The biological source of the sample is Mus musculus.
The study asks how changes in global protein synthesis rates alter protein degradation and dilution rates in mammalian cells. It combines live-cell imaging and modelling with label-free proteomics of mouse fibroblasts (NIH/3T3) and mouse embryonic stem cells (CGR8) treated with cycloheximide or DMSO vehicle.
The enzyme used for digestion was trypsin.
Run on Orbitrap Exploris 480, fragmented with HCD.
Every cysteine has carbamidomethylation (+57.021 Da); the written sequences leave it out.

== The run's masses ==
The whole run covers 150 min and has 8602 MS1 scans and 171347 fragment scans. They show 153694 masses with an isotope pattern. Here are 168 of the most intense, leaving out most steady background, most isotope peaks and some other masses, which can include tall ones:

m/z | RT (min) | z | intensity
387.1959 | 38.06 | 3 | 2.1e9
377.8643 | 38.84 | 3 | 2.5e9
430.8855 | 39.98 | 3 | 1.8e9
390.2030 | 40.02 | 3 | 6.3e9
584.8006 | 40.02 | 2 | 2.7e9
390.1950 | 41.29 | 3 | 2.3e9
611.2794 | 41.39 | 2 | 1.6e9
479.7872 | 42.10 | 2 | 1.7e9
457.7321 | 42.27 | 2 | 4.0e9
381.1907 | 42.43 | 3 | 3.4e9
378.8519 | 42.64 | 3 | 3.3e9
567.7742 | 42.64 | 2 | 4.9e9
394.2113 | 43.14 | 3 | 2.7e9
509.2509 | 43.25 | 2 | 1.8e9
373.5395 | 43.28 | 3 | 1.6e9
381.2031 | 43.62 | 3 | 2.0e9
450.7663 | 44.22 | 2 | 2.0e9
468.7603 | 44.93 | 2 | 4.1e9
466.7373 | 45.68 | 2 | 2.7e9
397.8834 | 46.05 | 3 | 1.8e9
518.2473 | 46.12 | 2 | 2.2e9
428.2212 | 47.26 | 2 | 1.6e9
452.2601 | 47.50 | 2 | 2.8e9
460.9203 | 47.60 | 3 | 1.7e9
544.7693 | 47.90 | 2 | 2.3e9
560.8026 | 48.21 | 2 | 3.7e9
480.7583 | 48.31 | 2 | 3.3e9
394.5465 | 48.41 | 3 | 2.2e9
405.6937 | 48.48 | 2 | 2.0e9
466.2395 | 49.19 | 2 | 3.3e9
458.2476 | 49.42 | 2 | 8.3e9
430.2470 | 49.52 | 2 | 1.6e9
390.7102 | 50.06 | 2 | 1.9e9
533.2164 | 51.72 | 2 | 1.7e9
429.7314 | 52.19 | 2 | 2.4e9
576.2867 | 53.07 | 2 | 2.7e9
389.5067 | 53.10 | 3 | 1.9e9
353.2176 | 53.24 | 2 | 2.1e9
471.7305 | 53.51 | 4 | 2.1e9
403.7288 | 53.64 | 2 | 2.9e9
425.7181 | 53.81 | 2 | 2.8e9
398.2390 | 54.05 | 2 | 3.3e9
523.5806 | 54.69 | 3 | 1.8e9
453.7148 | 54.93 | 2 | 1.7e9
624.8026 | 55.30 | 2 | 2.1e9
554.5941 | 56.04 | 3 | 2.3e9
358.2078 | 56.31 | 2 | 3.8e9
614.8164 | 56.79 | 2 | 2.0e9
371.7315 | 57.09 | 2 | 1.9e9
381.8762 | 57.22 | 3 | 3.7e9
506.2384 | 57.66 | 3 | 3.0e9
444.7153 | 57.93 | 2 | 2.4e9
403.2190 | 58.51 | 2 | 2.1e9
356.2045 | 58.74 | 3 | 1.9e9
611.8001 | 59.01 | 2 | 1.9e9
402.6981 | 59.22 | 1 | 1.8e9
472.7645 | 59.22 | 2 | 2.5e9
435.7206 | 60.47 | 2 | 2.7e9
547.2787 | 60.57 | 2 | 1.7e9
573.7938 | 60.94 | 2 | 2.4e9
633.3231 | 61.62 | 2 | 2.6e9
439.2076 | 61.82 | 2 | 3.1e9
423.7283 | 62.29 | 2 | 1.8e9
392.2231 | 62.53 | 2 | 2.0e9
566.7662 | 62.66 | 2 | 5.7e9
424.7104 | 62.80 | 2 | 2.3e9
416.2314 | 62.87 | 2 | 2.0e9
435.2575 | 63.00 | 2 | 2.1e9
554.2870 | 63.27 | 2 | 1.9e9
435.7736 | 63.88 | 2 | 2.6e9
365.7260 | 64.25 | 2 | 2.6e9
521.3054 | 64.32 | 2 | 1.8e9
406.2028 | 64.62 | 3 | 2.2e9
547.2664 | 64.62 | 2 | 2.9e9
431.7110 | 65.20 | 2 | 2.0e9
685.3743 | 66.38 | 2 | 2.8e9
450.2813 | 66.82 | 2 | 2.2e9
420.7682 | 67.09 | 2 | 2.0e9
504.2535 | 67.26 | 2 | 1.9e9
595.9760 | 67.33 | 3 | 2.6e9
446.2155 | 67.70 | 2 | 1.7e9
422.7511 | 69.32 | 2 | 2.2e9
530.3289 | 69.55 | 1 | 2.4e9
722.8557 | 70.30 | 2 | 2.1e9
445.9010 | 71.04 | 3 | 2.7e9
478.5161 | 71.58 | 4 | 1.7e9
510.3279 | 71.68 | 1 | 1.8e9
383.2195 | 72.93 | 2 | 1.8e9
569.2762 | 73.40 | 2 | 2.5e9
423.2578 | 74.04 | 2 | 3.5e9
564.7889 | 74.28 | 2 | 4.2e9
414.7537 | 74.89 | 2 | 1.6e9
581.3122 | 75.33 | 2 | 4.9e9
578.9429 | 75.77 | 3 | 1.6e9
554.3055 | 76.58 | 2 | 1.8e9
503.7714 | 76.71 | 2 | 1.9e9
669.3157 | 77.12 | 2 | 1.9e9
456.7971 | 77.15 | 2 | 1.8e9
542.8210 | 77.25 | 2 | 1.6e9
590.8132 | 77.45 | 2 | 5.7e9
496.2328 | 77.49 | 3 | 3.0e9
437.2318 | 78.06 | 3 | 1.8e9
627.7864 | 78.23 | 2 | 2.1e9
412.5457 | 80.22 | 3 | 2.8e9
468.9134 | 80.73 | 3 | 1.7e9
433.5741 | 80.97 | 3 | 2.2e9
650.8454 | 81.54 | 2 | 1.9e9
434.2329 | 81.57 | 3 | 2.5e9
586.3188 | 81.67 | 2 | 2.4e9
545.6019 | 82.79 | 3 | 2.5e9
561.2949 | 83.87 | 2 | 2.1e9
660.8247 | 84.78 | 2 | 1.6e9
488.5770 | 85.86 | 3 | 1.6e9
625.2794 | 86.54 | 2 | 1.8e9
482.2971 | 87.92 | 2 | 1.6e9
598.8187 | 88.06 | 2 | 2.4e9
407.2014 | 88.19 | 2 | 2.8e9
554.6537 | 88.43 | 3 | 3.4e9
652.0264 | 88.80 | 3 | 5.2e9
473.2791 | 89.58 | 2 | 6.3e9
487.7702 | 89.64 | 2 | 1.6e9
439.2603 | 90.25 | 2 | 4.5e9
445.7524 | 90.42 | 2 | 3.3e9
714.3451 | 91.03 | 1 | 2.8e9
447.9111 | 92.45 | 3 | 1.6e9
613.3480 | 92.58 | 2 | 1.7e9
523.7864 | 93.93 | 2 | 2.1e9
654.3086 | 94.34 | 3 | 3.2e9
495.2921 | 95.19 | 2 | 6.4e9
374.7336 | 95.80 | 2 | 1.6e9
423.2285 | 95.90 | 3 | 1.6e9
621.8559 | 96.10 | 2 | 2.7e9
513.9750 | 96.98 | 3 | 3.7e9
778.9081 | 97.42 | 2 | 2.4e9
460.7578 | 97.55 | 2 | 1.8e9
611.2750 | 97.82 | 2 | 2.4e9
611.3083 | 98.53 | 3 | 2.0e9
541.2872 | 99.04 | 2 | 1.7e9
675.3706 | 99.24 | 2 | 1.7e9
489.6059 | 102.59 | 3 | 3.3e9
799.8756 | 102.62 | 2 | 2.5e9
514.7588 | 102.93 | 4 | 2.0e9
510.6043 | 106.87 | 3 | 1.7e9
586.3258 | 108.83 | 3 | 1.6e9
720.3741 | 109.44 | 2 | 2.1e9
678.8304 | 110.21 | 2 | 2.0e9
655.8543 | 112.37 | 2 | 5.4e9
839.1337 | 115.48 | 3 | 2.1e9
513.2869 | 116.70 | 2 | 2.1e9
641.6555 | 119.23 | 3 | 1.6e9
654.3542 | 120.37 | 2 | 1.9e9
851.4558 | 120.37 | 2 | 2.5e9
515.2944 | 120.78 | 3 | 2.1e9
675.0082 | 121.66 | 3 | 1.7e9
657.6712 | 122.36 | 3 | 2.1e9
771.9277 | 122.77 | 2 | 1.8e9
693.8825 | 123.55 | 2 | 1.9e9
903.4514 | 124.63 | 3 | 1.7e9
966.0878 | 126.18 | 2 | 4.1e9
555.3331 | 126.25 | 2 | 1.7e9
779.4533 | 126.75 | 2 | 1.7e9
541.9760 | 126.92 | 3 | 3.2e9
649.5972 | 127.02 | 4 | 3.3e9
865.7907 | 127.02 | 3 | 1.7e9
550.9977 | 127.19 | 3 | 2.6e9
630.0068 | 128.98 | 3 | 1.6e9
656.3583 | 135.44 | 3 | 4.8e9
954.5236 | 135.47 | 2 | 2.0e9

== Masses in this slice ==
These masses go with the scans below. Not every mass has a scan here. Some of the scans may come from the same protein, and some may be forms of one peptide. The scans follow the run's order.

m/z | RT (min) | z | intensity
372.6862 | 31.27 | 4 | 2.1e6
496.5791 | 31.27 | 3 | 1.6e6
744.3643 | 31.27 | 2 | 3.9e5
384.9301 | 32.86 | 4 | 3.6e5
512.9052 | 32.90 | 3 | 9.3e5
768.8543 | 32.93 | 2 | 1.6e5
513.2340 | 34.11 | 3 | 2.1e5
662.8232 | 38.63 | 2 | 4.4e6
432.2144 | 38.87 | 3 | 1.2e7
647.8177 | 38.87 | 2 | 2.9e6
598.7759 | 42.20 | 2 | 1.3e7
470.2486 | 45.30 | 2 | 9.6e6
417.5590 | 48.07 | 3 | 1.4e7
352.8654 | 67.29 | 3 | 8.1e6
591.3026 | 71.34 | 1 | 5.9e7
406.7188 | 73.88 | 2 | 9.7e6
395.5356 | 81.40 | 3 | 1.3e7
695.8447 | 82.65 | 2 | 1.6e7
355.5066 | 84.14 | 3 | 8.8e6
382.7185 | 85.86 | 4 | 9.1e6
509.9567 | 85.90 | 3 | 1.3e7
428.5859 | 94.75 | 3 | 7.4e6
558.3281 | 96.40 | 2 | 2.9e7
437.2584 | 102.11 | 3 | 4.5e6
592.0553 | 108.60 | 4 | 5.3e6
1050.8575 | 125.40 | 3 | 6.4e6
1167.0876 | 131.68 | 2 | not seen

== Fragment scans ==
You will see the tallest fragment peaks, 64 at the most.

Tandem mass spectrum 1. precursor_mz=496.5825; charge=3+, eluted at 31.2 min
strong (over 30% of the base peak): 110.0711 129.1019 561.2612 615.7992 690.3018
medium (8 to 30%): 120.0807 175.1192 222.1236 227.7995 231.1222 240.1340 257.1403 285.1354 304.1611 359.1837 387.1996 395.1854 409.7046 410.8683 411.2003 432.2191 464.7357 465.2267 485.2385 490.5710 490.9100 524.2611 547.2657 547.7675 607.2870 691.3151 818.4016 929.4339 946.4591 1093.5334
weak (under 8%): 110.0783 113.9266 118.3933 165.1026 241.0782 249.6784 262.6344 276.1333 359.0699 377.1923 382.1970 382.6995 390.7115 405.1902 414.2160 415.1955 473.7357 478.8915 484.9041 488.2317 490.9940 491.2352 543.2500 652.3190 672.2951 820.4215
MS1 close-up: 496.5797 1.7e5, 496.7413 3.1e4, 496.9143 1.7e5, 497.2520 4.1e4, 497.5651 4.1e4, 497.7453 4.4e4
Proposed peptide: EKHFQKEEQER
Posterior probability: 0.90
Source protein: MAP7 domain-containing protein 1 (Map7d1, A2AJI0) (or a close relative)
Assigned peaks:
110.0711 imm. H
120.0807 imm. F
175.1192 y1
240.1340 b2-H2O
257.1403 int. HF-CO
262.6344 b4-H2O 2+
276.1333 int. FQ
285.1354 int. HF
304.1611 y2
377.1923 b3-H2O
390.7115 b6-H2O 2+
409.7046 y6 2+
410.8683 y9 3+
411.2003 y9 3+ isotope
414.2160 y3-H2O
415.1955 y3-NH3
432.2191 y3
464.7357 y7-H2O 2+
465.2267 y7-NH3 2+
473.7357 y7 2+
490.5710 prec-H2O 3+
490.9100 prec-NH3 3+
524.2611 b4-H2O
543.2500 y4-H2O
547.2657 y8 2+
547.7675 y8 2+ isotope
561.2612 y4
607.2870 y9-NH3 2+
615.7992 y9 2+
652.3190 b5-H2O
672.2951 y5-H2O
690.3018 y5
818.4016 y6
929.4339 y7-NH3
946.4591 y7
1093.5334 y8

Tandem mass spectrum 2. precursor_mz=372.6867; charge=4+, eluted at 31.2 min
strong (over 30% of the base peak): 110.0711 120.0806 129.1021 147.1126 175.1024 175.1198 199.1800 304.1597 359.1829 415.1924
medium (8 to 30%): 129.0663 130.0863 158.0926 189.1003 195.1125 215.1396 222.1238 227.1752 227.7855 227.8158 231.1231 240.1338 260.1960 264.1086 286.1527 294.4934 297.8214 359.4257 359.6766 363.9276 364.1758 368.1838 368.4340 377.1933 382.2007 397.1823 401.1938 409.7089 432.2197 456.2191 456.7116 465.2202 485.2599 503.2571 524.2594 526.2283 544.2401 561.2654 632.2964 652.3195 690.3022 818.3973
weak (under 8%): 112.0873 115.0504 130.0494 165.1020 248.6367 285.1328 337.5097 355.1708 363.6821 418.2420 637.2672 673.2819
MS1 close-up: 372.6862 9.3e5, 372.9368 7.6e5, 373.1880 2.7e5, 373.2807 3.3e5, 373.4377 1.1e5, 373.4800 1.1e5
The same neutral mass as scan 1, at another charge and at about the same time. Shared peaks include that scan's y1, y2, y3, y4, y5, y6 and y6 2+.
Proposed peptide: EKHFQKEEQER
Posterior probability: 0.99
Source protein: MAP7 domain-containing protein 1 (Map7d1, A2AJI0) (or a close relative)
Assigned peaks:
110.0711 imm. H
112.0873 imm. R-NH3
120.0806 imm. F
158.0926 y1-NH3
175.1198 y1
189.1003 b3-H2O 2+
240.1338 b2-H2O
285.1328 int. HF
286.1527 y2-H2O
304.1597 y2
368.1838 prec-H2O 4+
368.4340 prec-NH3 4+
377.1933 b3-H2O
401.1938 y6-NH3 2+
409.7089 y6 2+
415.1924 y3-NH3
432.2197 y3
465.2202 y7-NH3 2+
524.2594 b4-H2O
544.2401 y4-NH3
561.2654 y4
652.3195 b5-H2O
673.2819 y5-NH3
690.3022 y5
818.3973 y6

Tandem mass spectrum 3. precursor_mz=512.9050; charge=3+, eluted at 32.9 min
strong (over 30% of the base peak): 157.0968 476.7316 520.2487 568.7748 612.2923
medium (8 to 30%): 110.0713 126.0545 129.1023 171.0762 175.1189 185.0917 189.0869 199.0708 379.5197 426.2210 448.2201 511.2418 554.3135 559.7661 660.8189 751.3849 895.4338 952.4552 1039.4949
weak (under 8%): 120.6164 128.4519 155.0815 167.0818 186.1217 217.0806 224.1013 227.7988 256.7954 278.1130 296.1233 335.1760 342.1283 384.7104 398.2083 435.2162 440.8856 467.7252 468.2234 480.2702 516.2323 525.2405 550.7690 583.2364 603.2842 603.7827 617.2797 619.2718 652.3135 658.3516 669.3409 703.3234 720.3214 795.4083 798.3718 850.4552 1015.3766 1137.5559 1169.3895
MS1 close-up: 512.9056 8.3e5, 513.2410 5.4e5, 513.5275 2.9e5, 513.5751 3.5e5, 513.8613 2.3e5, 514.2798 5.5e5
Proposed peptide: ESPSPSGPEDKNHR
Posterior probability: 0.99
Source protein: MAP7 domain-containing protein 1 (Map7d1, A2AJI0)
Assigned peaks:
110.0713 imm. H
155.0815 int. GP
157.0968 int. SP-CO
167.0818 int. SP-H2O
175.1189 y1
185.0917 int. SP
189.0869 a2
199.0708 b2-H2O
217.0806 b2
296.1233 b3-H2O
335.1760 y5 2+
342.1283 int. PED
426.2210 y3
448.2201 y7 2+
467.7252 y8-H2O 2+
468.2234 y8-NH3 2+
476.7316 y8 2+
511.2418 y9-H2O 2+
520.2487 y9 2+
554.3135 y4
559.7661 y10-H2O 2+
568.7748 y10 2+
583.2364 int. PSGPED
603.2842 y11-H2O 2+
603.7827 y11-NH3 2+
612.2923 y11 2+
652.3135 y5-NH3
660.8189 y12 2+
669.3409 y5
798.3718 y6
895.4338 y7
952.4552 y8
1039.4949 y9

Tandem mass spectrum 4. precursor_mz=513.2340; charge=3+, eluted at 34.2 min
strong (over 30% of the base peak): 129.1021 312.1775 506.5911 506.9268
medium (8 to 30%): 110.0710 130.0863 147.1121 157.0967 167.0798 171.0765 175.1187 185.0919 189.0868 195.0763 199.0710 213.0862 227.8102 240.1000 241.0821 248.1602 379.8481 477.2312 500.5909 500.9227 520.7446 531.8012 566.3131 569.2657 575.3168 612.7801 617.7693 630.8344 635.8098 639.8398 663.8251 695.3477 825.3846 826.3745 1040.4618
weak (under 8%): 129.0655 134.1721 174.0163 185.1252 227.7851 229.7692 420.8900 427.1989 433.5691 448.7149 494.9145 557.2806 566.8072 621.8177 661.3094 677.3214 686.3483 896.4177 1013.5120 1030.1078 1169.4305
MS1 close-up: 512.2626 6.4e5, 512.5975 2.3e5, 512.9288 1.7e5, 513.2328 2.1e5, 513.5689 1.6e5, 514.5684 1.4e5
Relative to scan 3, the neutral mass is about 0.99 Da heavier. Shared peaks include scan 3's y1. Moved by the same mass, divided by the ion's charge: that scan's y3 to 427.1989, y7 to 896.4177, y7 2+ to 448.7149, y8 2+ to 477.2312, y9 to 1040.4618.
Proposed peptide: ESPSPSGPEDKN[Deamidated]HR
Posterior probability: 0.99
Source protein: MAP7 domain-containing protein 1 (Map7d1, A2AJI0)
Assigned peaks:
110.0710 imm. H
175.1187 y1
189.0868 a2
199.0710 b2-H2O
312.1775 y2
427.1989 y3
448.7149 y7 2+
477.2312 y8 2+
520.7446 y9 2+
569.2657 y10 2+
612.7801 y11 2+
661.3094 y12 2+
896.4177 y7
1040.4618 y9

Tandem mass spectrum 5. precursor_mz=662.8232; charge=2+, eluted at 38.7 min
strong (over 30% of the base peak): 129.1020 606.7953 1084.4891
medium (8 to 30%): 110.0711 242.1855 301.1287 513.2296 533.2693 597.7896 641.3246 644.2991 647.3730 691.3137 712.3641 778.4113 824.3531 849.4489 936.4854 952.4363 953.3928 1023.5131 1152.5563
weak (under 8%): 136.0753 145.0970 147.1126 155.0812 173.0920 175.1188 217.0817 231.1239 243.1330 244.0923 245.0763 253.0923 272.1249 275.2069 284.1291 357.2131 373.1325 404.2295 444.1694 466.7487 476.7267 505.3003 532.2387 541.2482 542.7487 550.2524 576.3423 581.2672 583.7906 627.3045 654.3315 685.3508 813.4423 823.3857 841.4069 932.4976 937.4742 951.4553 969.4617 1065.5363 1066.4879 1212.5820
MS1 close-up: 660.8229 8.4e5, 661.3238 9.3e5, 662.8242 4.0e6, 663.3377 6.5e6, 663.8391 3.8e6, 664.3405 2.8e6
Proposed peptide: ATESSAMAATEKK
Posterior probability: 0.99
Source protein: a variant or close relative of NADH dehydrogenase [ubiquinone] 1 alpha subcomplex subunit 7 (Ndufa7, Q9Z1P6)
Assigned peaks:
129.1020 y1-H2O
145.0970 a2
147.1126 y1
155.0812 b2-H2O
173.0920 b2
275.2069 y2
505.3003 y4
627.3045 y12 2+
647.3730 y6
778.4113 y7
849.4489 y8
936.4854 y9
1023.5131 y10
1152.5563 y11
Likely interfering peptide: LKDQEAKHDEL [z=2] - b2 242.1855, b3 357.2131, y4 513.2296, y5 641.3246, b6 685.3508, y6 712.3641, b7 813.4423, y7 841.4069, y8 969.4617, b9 1065.5363, y9 1084.4891, y10 1212.5820

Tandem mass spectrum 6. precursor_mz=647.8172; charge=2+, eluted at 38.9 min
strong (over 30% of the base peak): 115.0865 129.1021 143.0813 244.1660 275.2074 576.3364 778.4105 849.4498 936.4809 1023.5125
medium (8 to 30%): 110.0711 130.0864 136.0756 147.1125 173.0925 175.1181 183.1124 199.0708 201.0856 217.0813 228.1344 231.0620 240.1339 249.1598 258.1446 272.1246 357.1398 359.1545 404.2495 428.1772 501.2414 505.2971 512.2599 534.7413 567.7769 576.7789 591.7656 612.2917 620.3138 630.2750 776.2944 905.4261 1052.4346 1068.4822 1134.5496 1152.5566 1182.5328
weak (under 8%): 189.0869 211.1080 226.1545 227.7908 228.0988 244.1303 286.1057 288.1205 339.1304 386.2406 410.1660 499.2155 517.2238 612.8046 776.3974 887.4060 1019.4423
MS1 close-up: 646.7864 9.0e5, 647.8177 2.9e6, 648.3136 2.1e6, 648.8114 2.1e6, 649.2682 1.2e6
Proposed peptide: AAESSAMAATEKK
Posterior probability: 0.99
Source protein: NADH dehydrogenase [ubiquinone] 1 alpha subcomplex subunit 7 (Ndufa7, Q9Z1P6)
Assigned peaks:
115.0865 a2
129.1021 y1-H2O
130.0864 y1-NH3
143.0813 b2
147.1125 y1
173.0925 int. AT
189.0869 int. ES-CO
199.0708 int. ES-H2O
201.0856 int. AE
217.0813 int. ES
240.1339 int. EK-H2O
244.1303 a3
258.1446 int. EK
272.1246 b3
275.2074 y2
288.1205 int. AES
359.1545 b4
386.2406 y3-H2O
404.2495 y3
428.1772 b5-H2O
499.2155 b6-H2O
505.2971 y4
512.2599 y10 2+
517.2238 b6
567.7769 y11-H2O 2+
576.3364 y5
576.7789 y11 2+
778.4105 y7
849.4498 y8
936.4809 y9
1023.5125 y10
1134.5496 y11-H2O
1152.5566 y11

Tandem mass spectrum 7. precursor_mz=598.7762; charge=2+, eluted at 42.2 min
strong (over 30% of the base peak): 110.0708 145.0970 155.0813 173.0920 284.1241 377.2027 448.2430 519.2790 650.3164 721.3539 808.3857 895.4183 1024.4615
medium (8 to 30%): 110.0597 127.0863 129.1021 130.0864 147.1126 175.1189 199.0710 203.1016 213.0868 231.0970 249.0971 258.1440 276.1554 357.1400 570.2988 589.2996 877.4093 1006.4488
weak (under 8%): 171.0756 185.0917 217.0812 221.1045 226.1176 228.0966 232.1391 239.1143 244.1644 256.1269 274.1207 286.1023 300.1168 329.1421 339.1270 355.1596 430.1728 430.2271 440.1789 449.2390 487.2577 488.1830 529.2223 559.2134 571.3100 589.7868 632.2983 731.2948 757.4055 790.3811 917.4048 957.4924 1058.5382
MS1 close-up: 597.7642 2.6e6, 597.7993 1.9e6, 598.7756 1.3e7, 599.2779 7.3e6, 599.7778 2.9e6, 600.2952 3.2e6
Against scan 5, this peptide measures about 128.09 Da lighter. Recurring here: that scan's b2 and y1. Shifted by that mass: that scan's y4 to 377.2027 (y3 here), y6 to 519.2790 (y5 here), y7 to 650.3164 (y6 here), y8 to 721.3539 (y7 here), y9 to 808.3857 (y8 here).
Proposed peptide: ATESSAMAATEK
Posterior probability: 0.99
Source protein: a variant or close relative of NADH dehydrogenase [ubiquinone] 1 alpha subcomplex subunit 7 (Ndufa7, Q9Z1P6)
Assigned peaks:
129.1021 y1-H2O
130.0864 y1-NH3
145.0970 a2
147.1126 y1
155.0813 b2-H2O
173.0920 b2
199.0710 int. ES-H2O
203.1016 int. TE-CO
213.0868 int. TE-H2O
217.0812 int. ES
231.0970 int. TE
258.1440 y2-H2O
274.1207 int. AMA
276.1554 y2
284.1241 b3-H2O
377.2027 y3
430.2271 y4-H2O
448.2430 y4
519.2790 y5
529.2223 b6-H2O
650.3164 y6
721.3539 y7
790.3811 y8-H2O
808.3857 y8
877.4093 y9-H2O
895.4183 y9
1006.4488 y10-H2O
1024.4615 y10

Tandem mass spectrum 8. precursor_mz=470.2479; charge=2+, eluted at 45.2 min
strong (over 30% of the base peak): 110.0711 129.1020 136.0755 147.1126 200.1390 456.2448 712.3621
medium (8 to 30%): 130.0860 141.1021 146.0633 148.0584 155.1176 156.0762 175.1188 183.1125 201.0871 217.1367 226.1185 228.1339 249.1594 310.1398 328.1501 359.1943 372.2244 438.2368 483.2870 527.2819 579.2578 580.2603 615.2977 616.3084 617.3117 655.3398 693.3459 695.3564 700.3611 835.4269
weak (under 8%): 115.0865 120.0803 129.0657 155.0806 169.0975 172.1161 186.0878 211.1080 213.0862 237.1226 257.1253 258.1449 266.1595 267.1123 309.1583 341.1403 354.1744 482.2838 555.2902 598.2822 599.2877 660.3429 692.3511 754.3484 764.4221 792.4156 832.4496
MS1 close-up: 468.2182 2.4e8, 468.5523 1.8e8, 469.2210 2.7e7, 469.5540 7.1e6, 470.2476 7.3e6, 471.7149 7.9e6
Proposed peptide: NLGGAAPPDK
Posterior probability: 0.99
Source protein: N-acetylated-alpha-linked acidic dipeptidase 2 (Naalad2, Q9CZR2)
Assigned peaks:
129.1020 y1-H2O
130.0860 y1-NH3
147.1126 y1
186.0878 int. GGA
200.1390 a2
211.1080 b2-NH3
228.1339 b2
257.1253 int. GGAA
310.1398 int. PPD
359.1943 y3
438.2368 y4-H2O
456.2448 y4
527.2819 y5
655.3398 y7
660.3429 b8-H2O
712.3621 y8

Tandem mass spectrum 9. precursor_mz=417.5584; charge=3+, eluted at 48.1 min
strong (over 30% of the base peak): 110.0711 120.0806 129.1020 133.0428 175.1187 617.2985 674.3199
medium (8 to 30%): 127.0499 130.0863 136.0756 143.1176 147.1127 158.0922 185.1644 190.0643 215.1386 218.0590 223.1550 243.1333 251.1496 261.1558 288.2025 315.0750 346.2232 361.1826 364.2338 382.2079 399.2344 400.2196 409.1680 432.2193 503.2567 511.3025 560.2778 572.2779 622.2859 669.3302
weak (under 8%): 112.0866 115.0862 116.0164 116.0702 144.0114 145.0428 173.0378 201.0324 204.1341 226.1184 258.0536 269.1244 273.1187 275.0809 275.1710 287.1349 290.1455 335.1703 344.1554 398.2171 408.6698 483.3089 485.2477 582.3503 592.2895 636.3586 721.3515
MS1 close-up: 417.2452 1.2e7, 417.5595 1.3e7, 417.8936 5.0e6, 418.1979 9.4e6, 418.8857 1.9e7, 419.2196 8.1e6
Proposed peptide: HIIFAPSSHNK
Posterior probability: 0.99
Source protein: N-acetylated-alpha-linked acidic dipeptidase 2 (Naalad2, Q9CZR2)
Assigned peaks:
110.0711 imm. H
120.0806 imm. F
129.1020 y1-H2O
130.0863 y1-NH3
147.1127 y1
223.1550 a2
251.1496 b2
261.1558 y2
335.1703 y6 2+
346.2232 b3-H2O
364.2338 b3
398.2171 y3
483.3089 a4
485.2477 y4
511.3025 b4
572.2779 y5
669.3302 y6

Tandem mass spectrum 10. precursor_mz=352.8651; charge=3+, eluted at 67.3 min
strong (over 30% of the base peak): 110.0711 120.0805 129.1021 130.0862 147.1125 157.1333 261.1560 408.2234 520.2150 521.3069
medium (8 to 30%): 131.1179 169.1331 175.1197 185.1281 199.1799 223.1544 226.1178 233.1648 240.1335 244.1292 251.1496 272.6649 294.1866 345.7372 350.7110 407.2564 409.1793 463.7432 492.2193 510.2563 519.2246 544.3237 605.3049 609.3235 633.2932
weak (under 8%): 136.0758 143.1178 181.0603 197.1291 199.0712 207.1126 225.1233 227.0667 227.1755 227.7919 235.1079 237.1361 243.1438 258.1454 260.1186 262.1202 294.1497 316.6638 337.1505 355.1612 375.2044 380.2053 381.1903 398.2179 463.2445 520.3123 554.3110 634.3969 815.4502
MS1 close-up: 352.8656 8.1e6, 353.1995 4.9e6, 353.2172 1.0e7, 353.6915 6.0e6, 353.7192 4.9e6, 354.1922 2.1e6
Proposed peptide: LQDGVHIFK
Posterior probability: 0.99
Source protein: Probable U3 small nucleolar RNA-associated protein 11 (Utp11, Q9CZJ1)
Assigned peaks:
110.0711 imm. H
120.0805 imm. F
129.1021 y1-H2O
130.0862 y1-NH3
147.1125 y1
225.1233 b2-NH3
272.6649 y4 2+
316.6638 b6-H2O 2+
350.7110 y6 2+
398.2179 int. HIF
408.2234 y7 2+
409.1793 int. DGVH
463.2445 y8-H2O 2+
463.7432 y8-NH3 2+
544.3237 y4
633.2932 b6-NH3
815.4502 y7

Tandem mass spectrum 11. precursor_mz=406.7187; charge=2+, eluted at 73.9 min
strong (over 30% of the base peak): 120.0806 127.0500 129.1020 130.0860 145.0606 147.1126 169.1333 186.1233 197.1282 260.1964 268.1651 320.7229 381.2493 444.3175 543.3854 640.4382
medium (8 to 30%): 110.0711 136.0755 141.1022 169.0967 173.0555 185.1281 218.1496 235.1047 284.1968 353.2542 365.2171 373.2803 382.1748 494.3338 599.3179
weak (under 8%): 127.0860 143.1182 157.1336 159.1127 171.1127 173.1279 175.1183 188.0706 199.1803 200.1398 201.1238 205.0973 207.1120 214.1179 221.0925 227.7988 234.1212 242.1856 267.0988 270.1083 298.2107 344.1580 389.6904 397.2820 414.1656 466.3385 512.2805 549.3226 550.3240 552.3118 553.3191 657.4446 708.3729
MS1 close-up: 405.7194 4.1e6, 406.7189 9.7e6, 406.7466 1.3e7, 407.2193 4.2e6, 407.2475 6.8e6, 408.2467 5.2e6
Proposed peptide: NVSFFAK
Posterior probability: 0.99
Source protein: Elongator complex protein 6 (Elp6, Q8BK75)
Assigned peaks:
120.0806 imm. F
129.1020 y1-H2O
130.0860 y1-NH3
147.1126 y1
186.1233 a2
200.1398 y2-H2O
201.1238 y2-NH3
214.1179 b2
218.1496 y2
365.2171 y3
512.2805 y4
599.3179 y5

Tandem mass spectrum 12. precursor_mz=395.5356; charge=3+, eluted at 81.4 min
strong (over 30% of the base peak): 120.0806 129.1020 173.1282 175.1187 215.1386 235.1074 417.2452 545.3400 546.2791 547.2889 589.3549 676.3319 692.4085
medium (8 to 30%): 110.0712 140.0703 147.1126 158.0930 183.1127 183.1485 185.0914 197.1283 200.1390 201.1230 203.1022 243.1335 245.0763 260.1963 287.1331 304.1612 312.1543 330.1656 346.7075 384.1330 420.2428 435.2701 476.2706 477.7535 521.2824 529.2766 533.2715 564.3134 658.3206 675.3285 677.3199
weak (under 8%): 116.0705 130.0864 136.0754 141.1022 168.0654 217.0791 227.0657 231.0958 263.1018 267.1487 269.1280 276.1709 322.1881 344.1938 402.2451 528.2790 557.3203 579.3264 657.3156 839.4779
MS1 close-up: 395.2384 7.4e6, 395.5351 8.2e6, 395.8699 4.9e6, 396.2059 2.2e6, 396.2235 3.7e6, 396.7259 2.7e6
Proposed peptide: TEDFFKLER
Posterior probability: 0.99
Source protein: N-acetylated-alpha-linked acidic dipeptidase 2 (Naalad2, Q9CZR2) (or a close relative)
Assigned peaks:
120.0806 imm. F
158.0930 y1-NH3
175.1187 y1
203.1022 a2
231.0958 b2
287.1331 y2-NH3
304.1612 y2
346.7075 y5 2+
417.2452 y3
420.2428 y6 2+
477.7535 y7 2+
533.2715 y8-H2O 2+
545.3400 y4
692.4085 y5
839.4779 y6

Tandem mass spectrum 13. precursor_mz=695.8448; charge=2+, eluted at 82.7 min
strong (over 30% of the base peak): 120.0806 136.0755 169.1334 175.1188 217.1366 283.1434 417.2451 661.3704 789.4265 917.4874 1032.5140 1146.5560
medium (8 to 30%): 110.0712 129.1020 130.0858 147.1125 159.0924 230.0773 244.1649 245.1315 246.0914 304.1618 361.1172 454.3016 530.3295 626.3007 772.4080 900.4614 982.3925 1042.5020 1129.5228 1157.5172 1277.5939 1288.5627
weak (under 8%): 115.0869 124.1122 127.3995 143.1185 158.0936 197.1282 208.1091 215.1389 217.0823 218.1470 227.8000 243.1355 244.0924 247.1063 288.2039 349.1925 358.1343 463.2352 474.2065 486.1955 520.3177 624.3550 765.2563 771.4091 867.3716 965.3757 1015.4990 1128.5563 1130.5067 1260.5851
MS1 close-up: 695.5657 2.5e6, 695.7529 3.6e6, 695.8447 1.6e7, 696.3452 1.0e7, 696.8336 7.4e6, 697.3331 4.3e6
Proposed peptide: IMNDQQMLLER
Posterior probability: 0.99
Source protein: N-acetylated-alpha-linked acidic dipeptidase 2 (Naalad2, Q9CZR2)
Assigned peaks:
158.0936 y1-NH3
175.1188 y1
215.1389 int. LE-CO
217.1366 a2
230.0773 int. ND
243.1355 int. LE
244.0924 int. DQ
245.1315 b2
246.0914 int. MN
304.1618 y2
358.1343 int. NDQ
361.1172 int. MND
417.2451 y3
474.2065 b4
486.1955 int. NDQQ
530.3295 y4
661.3704 y5
772.4080 y6-NH3
789.4265 y6
900.4614 y7-NH3
917.4874 y7
1032.5140 y8
1128.5563 y9-H2O
1129.5228 y9-NH3
1146.5560 y9
1277.5939 y10

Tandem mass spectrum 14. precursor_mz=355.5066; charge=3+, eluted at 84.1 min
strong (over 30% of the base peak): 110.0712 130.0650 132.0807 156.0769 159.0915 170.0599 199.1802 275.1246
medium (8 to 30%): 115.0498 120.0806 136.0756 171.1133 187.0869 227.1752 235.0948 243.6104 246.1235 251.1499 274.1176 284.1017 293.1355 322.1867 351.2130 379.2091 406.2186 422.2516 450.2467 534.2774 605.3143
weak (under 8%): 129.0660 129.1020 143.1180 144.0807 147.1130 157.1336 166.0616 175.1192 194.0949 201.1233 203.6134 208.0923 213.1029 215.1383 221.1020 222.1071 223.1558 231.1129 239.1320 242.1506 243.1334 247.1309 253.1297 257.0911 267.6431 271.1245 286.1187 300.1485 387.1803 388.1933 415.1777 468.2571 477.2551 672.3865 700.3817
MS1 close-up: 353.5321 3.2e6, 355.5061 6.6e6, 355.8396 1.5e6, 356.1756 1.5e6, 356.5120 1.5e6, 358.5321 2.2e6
Proposed peptide: WSWAGALHH
Posterior probability: 0.99
Source protein: MAP7 domain-containing protein 1 (Map7d1, A2AJI0)
Assigned peaks:
110.0712 imm. H
129.0660 int. AG
156.0769 y1
159.0915 imm. W
203.6134 y3 2+
223.1558 int. LH-CO
239.1320 y4 2+
242.1506 int. GAL
246.1235 a2
251.1499 int. LH
267.6431 y5 2+
274.1176 b2
275.1246 y2-H2O
293.1355 y2
322.1867 int. ALH
379.2091 int. GALH
406.2186 y3
477.2551 y4
534.2774 y5
605.3143 y6

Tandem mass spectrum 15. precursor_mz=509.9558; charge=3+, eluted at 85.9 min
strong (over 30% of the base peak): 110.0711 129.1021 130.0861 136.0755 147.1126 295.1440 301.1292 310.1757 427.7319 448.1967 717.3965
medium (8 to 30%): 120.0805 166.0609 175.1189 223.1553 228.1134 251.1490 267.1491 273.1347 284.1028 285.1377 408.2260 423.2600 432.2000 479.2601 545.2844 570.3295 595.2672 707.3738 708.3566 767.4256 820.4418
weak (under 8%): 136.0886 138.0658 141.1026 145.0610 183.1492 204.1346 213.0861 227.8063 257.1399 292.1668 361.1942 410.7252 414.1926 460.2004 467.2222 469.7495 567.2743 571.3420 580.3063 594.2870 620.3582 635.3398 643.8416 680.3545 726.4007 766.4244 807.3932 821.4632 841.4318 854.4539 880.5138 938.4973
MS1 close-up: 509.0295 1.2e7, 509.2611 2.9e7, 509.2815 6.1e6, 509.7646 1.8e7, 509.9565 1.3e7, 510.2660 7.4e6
Proposed peptide: LKSELHLLDFQGK
Posterior probability: 0.99
Source protein: Probable U3 small nucleolar RNA-associated protein 11 (Utp11, Q9CZJ1)
Assigned peaks:
110.0711 imm. H
120.0805 imm. F
129.1021 y1-H2O
130.0861 y1-NH3
147.1126 y1
204.1346 y2
410.7252 y7 2+
467.2222 int. SELH
479.2601 y4
571.3420 b5
594.2870 y5
635.3398 y11-NH3 2+
643.8416 y11 2+
707.3738 y6
820.4418 y7

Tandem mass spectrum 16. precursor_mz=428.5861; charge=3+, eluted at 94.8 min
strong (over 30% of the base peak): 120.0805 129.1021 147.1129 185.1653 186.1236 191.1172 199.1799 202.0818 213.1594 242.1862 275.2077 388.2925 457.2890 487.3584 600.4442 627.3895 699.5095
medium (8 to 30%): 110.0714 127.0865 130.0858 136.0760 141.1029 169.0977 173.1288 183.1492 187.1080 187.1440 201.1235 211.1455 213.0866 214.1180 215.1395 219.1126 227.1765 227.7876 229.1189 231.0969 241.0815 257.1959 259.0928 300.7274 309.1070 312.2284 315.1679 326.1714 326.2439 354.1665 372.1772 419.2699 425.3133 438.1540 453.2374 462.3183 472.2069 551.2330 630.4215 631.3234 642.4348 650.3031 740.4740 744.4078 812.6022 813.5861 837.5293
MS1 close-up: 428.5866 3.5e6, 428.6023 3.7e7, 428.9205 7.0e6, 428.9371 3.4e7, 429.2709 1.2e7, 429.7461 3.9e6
Proposed peptide: AFIDPLGLPGRK
Posterior probability: 0.99
Source protein: N-acetylated-alpha-linked acidic dipeptidase 2 (Naalad2, Q9CZR2)
Assigned peaks:
120.0805 imm. F
129.1021 y1-H2O
130.0858 y1-NH3
147.1129 y1
191.1172 a2
219.1126 b2
419.2699 y8 2+
457.2890 y4
627.3895 y6
740.4740 y7
837.5293 y8
Likely interfering peptide: NVEELVIVLKK [z=3] - b2 214.1180, y2 275.2077, y3 388.2925, b4 472.2069, y4 487.3584, y5 600.4442, y6 699.5095

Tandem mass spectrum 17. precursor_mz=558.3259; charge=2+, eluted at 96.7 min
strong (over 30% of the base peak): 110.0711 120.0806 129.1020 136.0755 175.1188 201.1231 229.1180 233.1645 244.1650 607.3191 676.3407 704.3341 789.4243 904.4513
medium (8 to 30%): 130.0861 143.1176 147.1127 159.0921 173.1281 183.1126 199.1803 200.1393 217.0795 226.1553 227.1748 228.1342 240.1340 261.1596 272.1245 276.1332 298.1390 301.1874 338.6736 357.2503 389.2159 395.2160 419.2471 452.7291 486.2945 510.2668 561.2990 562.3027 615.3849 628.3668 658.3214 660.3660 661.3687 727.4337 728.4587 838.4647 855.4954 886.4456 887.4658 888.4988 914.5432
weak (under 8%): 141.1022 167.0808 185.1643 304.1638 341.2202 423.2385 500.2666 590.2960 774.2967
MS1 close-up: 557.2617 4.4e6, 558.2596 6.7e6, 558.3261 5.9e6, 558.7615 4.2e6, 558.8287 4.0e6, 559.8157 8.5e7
Proposed peptide: LFQVAAELPK
Posterior probability: 0.99
Source protein: Serine protease FAM111A (Fam111a, Q9D2L9)
Assigned peaks:
120.0806 imm. F
129.1020 y1-H2O
130.0861 y1-NH3
147.1127 y1
226.1553 y2-H2O
233.1645 a2
244.1650 y2
261.1596 b2
272.1245 int. AAE
357.2503 y3
389.2159 b3
419.2471 y8-H2O 2+
486.2945 y4
628.3668 y6
727.4337 y7
838.4647 y8-NH3
855.4954 y8

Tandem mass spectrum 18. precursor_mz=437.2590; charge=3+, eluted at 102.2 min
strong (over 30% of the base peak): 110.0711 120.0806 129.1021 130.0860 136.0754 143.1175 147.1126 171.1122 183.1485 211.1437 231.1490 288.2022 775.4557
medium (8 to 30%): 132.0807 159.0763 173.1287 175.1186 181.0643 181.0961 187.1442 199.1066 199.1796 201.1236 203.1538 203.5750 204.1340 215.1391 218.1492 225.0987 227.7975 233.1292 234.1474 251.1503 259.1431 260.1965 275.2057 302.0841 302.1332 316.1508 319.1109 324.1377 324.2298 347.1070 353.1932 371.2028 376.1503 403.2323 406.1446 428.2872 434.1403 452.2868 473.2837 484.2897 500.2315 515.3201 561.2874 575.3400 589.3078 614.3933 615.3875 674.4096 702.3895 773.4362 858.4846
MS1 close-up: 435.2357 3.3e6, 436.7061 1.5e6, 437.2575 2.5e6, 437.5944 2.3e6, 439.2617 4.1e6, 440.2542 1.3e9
Proposed peptide: not identified

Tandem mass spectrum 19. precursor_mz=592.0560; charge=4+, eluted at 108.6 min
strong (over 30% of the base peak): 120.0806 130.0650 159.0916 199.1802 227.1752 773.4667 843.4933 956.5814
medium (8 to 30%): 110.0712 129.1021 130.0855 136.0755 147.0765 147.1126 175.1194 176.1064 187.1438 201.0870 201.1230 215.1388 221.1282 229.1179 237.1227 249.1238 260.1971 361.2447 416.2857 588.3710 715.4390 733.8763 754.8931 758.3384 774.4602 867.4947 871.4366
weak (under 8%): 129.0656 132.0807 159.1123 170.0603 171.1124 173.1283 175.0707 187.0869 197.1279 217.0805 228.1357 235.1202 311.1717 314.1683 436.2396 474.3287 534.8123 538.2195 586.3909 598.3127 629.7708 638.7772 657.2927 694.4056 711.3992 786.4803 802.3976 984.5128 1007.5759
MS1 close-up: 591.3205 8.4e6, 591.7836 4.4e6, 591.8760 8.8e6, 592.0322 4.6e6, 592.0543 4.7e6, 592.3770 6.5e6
Proposed peptide: SSVEVLFHSQDEPHPLQFLR
Posterior probability: 0.80
Alternatives: none of these - 0.20
Source protein: Elongator complex protein 6 (Elp6, Q8BK75), if the peptide is right
Assigned peaks:
110.0712 imm. H
120.0806 imm. F
147.0765 a2
175.0707 b2
175.1194 y1
733.8763 y12 2+
773.4667 y6
802.3976 y13 2+
1007.5759 y8
Likely interfering peptide: LLLGAEAVGLVK [z=2] - y1 147.1126, b2 227.1752, y4 416.2857, y6 586.3909, y7 715.4390, y9 843.4933, y10 956.5814

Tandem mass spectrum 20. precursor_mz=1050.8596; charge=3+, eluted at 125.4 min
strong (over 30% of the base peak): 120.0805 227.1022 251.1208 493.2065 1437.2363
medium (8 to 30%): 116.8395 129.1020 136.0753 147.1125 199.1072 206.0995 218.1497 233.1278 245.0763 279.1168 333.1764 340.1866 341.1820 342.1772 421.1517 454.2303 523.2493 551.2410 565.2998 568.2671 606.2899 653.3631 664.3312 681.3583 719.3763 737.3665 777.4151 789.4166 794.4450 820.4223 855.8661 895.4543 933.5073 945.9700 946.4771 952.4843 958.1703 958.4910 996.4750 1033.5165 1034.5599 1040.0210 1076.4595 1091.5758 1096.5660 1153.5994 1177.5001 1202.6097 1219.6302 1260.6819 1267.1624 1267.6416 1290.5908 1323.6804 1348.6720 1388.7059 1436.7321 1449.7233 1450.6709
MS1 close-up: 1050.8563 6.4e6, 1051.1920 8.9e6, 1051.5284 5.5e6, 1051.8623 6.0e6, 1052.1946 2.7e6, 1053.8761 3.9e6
Proposed peptide: MFPELNNLLSTTPDKTEQGTLTLLCDAK
Posterior probability: 0.99
Source protein: Elongator complex protein 6 (Elp6, Q8BK75)
Assigned peaks:
120.0805 imm. F
129.1020 y1-H2O
147.1125 y1
199.1072 int. TP
218.1497 y2
227.1022 int. PE
251.1208 a2
279.1168 b2
333.1764 y3
340.1866 int. PEL
341.1820 int. PDK
342.1772 int. LNN
454.2303 int. PELN
493.2065 y4
606.2899 y5
681.3583 int. PELNNL
719.3763 y6
789.4166 y14 2+
820.4223 y7
895.4543 y16 2+
933.5073 y8
945.9700 y17 2+
946.4771 y17 2+ isotope
1034.5599 y9
1040.0210 y19 2+
1091.5758 y10
1096.5660 y20 2+
1202.6097 y11-NH3
1219.6302 y11
1323.6804 y24 2+
1348.6720 y12
1436.7321 y26 2+
1437.2363 y26 2+ isotope
1449.7233 y13

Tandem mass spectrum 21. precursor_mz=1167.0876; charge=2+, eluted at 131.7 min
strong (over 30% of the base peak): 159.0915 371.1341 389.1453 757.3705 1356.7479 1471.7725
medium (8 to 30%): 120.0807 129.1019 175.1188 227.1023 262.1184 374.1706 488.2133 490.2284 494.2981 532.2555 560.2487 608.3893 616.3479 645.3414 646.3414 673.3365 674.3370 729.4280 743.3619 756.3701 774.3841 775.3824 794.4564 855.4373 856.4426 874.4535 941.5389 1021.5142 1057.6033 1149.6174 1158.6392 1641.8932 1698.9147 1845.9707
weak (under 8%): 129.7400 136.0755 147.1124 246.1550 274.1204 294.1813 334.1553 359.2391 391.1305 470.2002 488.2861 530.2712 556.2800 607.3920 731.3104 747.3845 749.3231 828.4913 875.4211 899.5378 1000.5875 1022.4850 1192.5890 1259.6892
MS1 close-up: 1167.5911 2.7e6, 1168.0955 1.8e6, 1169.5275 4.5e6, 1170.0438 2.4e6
Proposed peptide: DSWVFGGIDPTTGTAVLQEIAR
Posterior probability: 0.99
Source protein: N-acetylated-alpha-linked acidic dipeptidase 2 (Naalad2, Q9CZR2)
Assigned peaks:
120.0807 imm. F
159.0915 imm. W
175.1188 y1
246.1550 y2
262.1184 int. FGG
274.1204 int. SW
359.2391 y3
371.1341 b3-H2O
389.1453 b3
470.2002 b4-H2O
488.2133 b4
488.2861 y4
616.3479 y5
729.4280 y6
731.3104 b7-H2O
749.3231 b7
828.4913 y7
899.5378 y8
1000.5875 y9
1057.6033 y10
1158.6392 y11
1259.6892 y12
1356.7479 y13
1471.7725 y14
1641.8932 y16
1698.9147 y17
1845.9707 y18

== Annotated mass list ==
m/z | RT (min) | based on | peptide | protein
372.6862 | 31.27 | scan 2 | EKHFQKEEQER | Map7d1 (or a close relative)
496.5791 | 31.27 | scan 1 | EKHFQKEEQER | Map7d1 (or a close relative)
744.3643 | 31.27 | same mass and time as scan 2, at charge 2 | EKHFQKEEQER | Map7d1 (or a close relative)
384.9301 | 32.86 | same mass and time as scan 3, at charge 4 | ESPSPSGPEDKNHR | Map7d1
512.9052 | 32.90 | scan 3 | ESPSPSGPEDKNHR | Map7d1
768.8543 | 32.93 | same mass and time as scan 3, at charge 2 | ESPSPSGPEDKNHR | Map7d1
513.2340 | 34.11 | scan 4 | ESPSPSGPEDKN[Deamidated]HR | Map7d1
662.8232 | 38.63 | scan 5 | ATESSAMAATEKK | a variant or close relative of Ndufa7
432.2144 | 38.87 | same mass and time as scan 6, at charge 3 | AAESSAMAATEKK | Ndufa7
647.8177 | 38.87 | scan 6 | AAESSAMAATEKK | Ndufa7
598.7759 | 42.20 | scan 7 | ATESSAMAATEK | a variant or close relative of Ndufa7
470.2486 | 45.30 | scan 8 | NLGGAAPPDK | Naalad2
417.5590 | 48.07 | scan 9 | HIIFAPSSHNK | Naalad2
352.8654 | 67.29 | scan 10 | LQDGVHIFK | Utp11
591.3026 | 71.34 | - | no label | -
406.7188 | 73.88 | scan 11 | NVSFFAK | Elp6
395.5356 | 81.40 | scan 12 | TEDFFKLER | Naalad2 (or a close relative)
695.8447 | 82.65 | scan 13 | IMNDQQMLLER | Naalad2
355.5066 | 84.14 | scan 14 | WSWAGALHH | Map7d1
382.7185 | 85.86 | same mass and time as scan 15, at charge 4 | LKSELHLLDFQGK | Utp11
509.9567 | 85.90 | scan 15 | LKSELHLLDFQGK | Utp11
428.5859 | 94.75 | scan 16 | AFIDPLGLPGRK | Naalad2
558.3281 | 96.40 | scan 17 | LFQVAAELPK | Fam111a
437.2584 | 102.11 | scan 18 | no label | -
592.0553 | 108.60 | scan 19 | SSVEVLFHSQDEPHPLQFLR (uncertain) | Elp6, if the peptide is right
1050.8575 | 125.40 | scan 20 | MFPELNNLLSTTPDKTEQGTLTLLCDAK | Elp6
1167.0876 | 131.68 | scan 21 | DSWVFGGIDPTTGTAVLQEIAR | Naalad2

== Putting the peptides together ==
- Scans 1, 2, 3, 4 and 14: 3 peptides of MAP7 domain-containing protein 1 (Map7d1, A2AJI0). These scans cover residues 233-241, 516-529 and 701-711 of its 846 residues. 1 of the peptides could also come from a close relative.
- Scans 5, 6 and 7: 3 peptides of NADH dehydrogenase [ubiquinone] 1 alpha subcomplex subunit 7 (Ndufa7, Q9Z1P6) or of its close relatives.
- Scans 8, 9, 12, 13, 16 and 21: 6 peptides of N-acetylated-alpha-linked acidic dipeptidase 2 (Naalad2, Q9CZR2). These scans cover residues 172-180, 298-307, 369-390, 653-675 and 679-689 of its 740 residues. 1 of the peptides could also come from a close relative.
- Scans 10 and 15: 2 peptides of Probable U3 small nucleolar RNA-associated protein 11 (Utp11, Q9CZJ1). These scans cover residues 75-83 and 119-131 of its 253 residues.
- Scans 11 and 20: 2 peptides of Elongator complex protein 6 (Elp6, Q8BK75). These scans cover residues 1-28 and 253-259 of its 266 residues. Scan 19 may belong here too.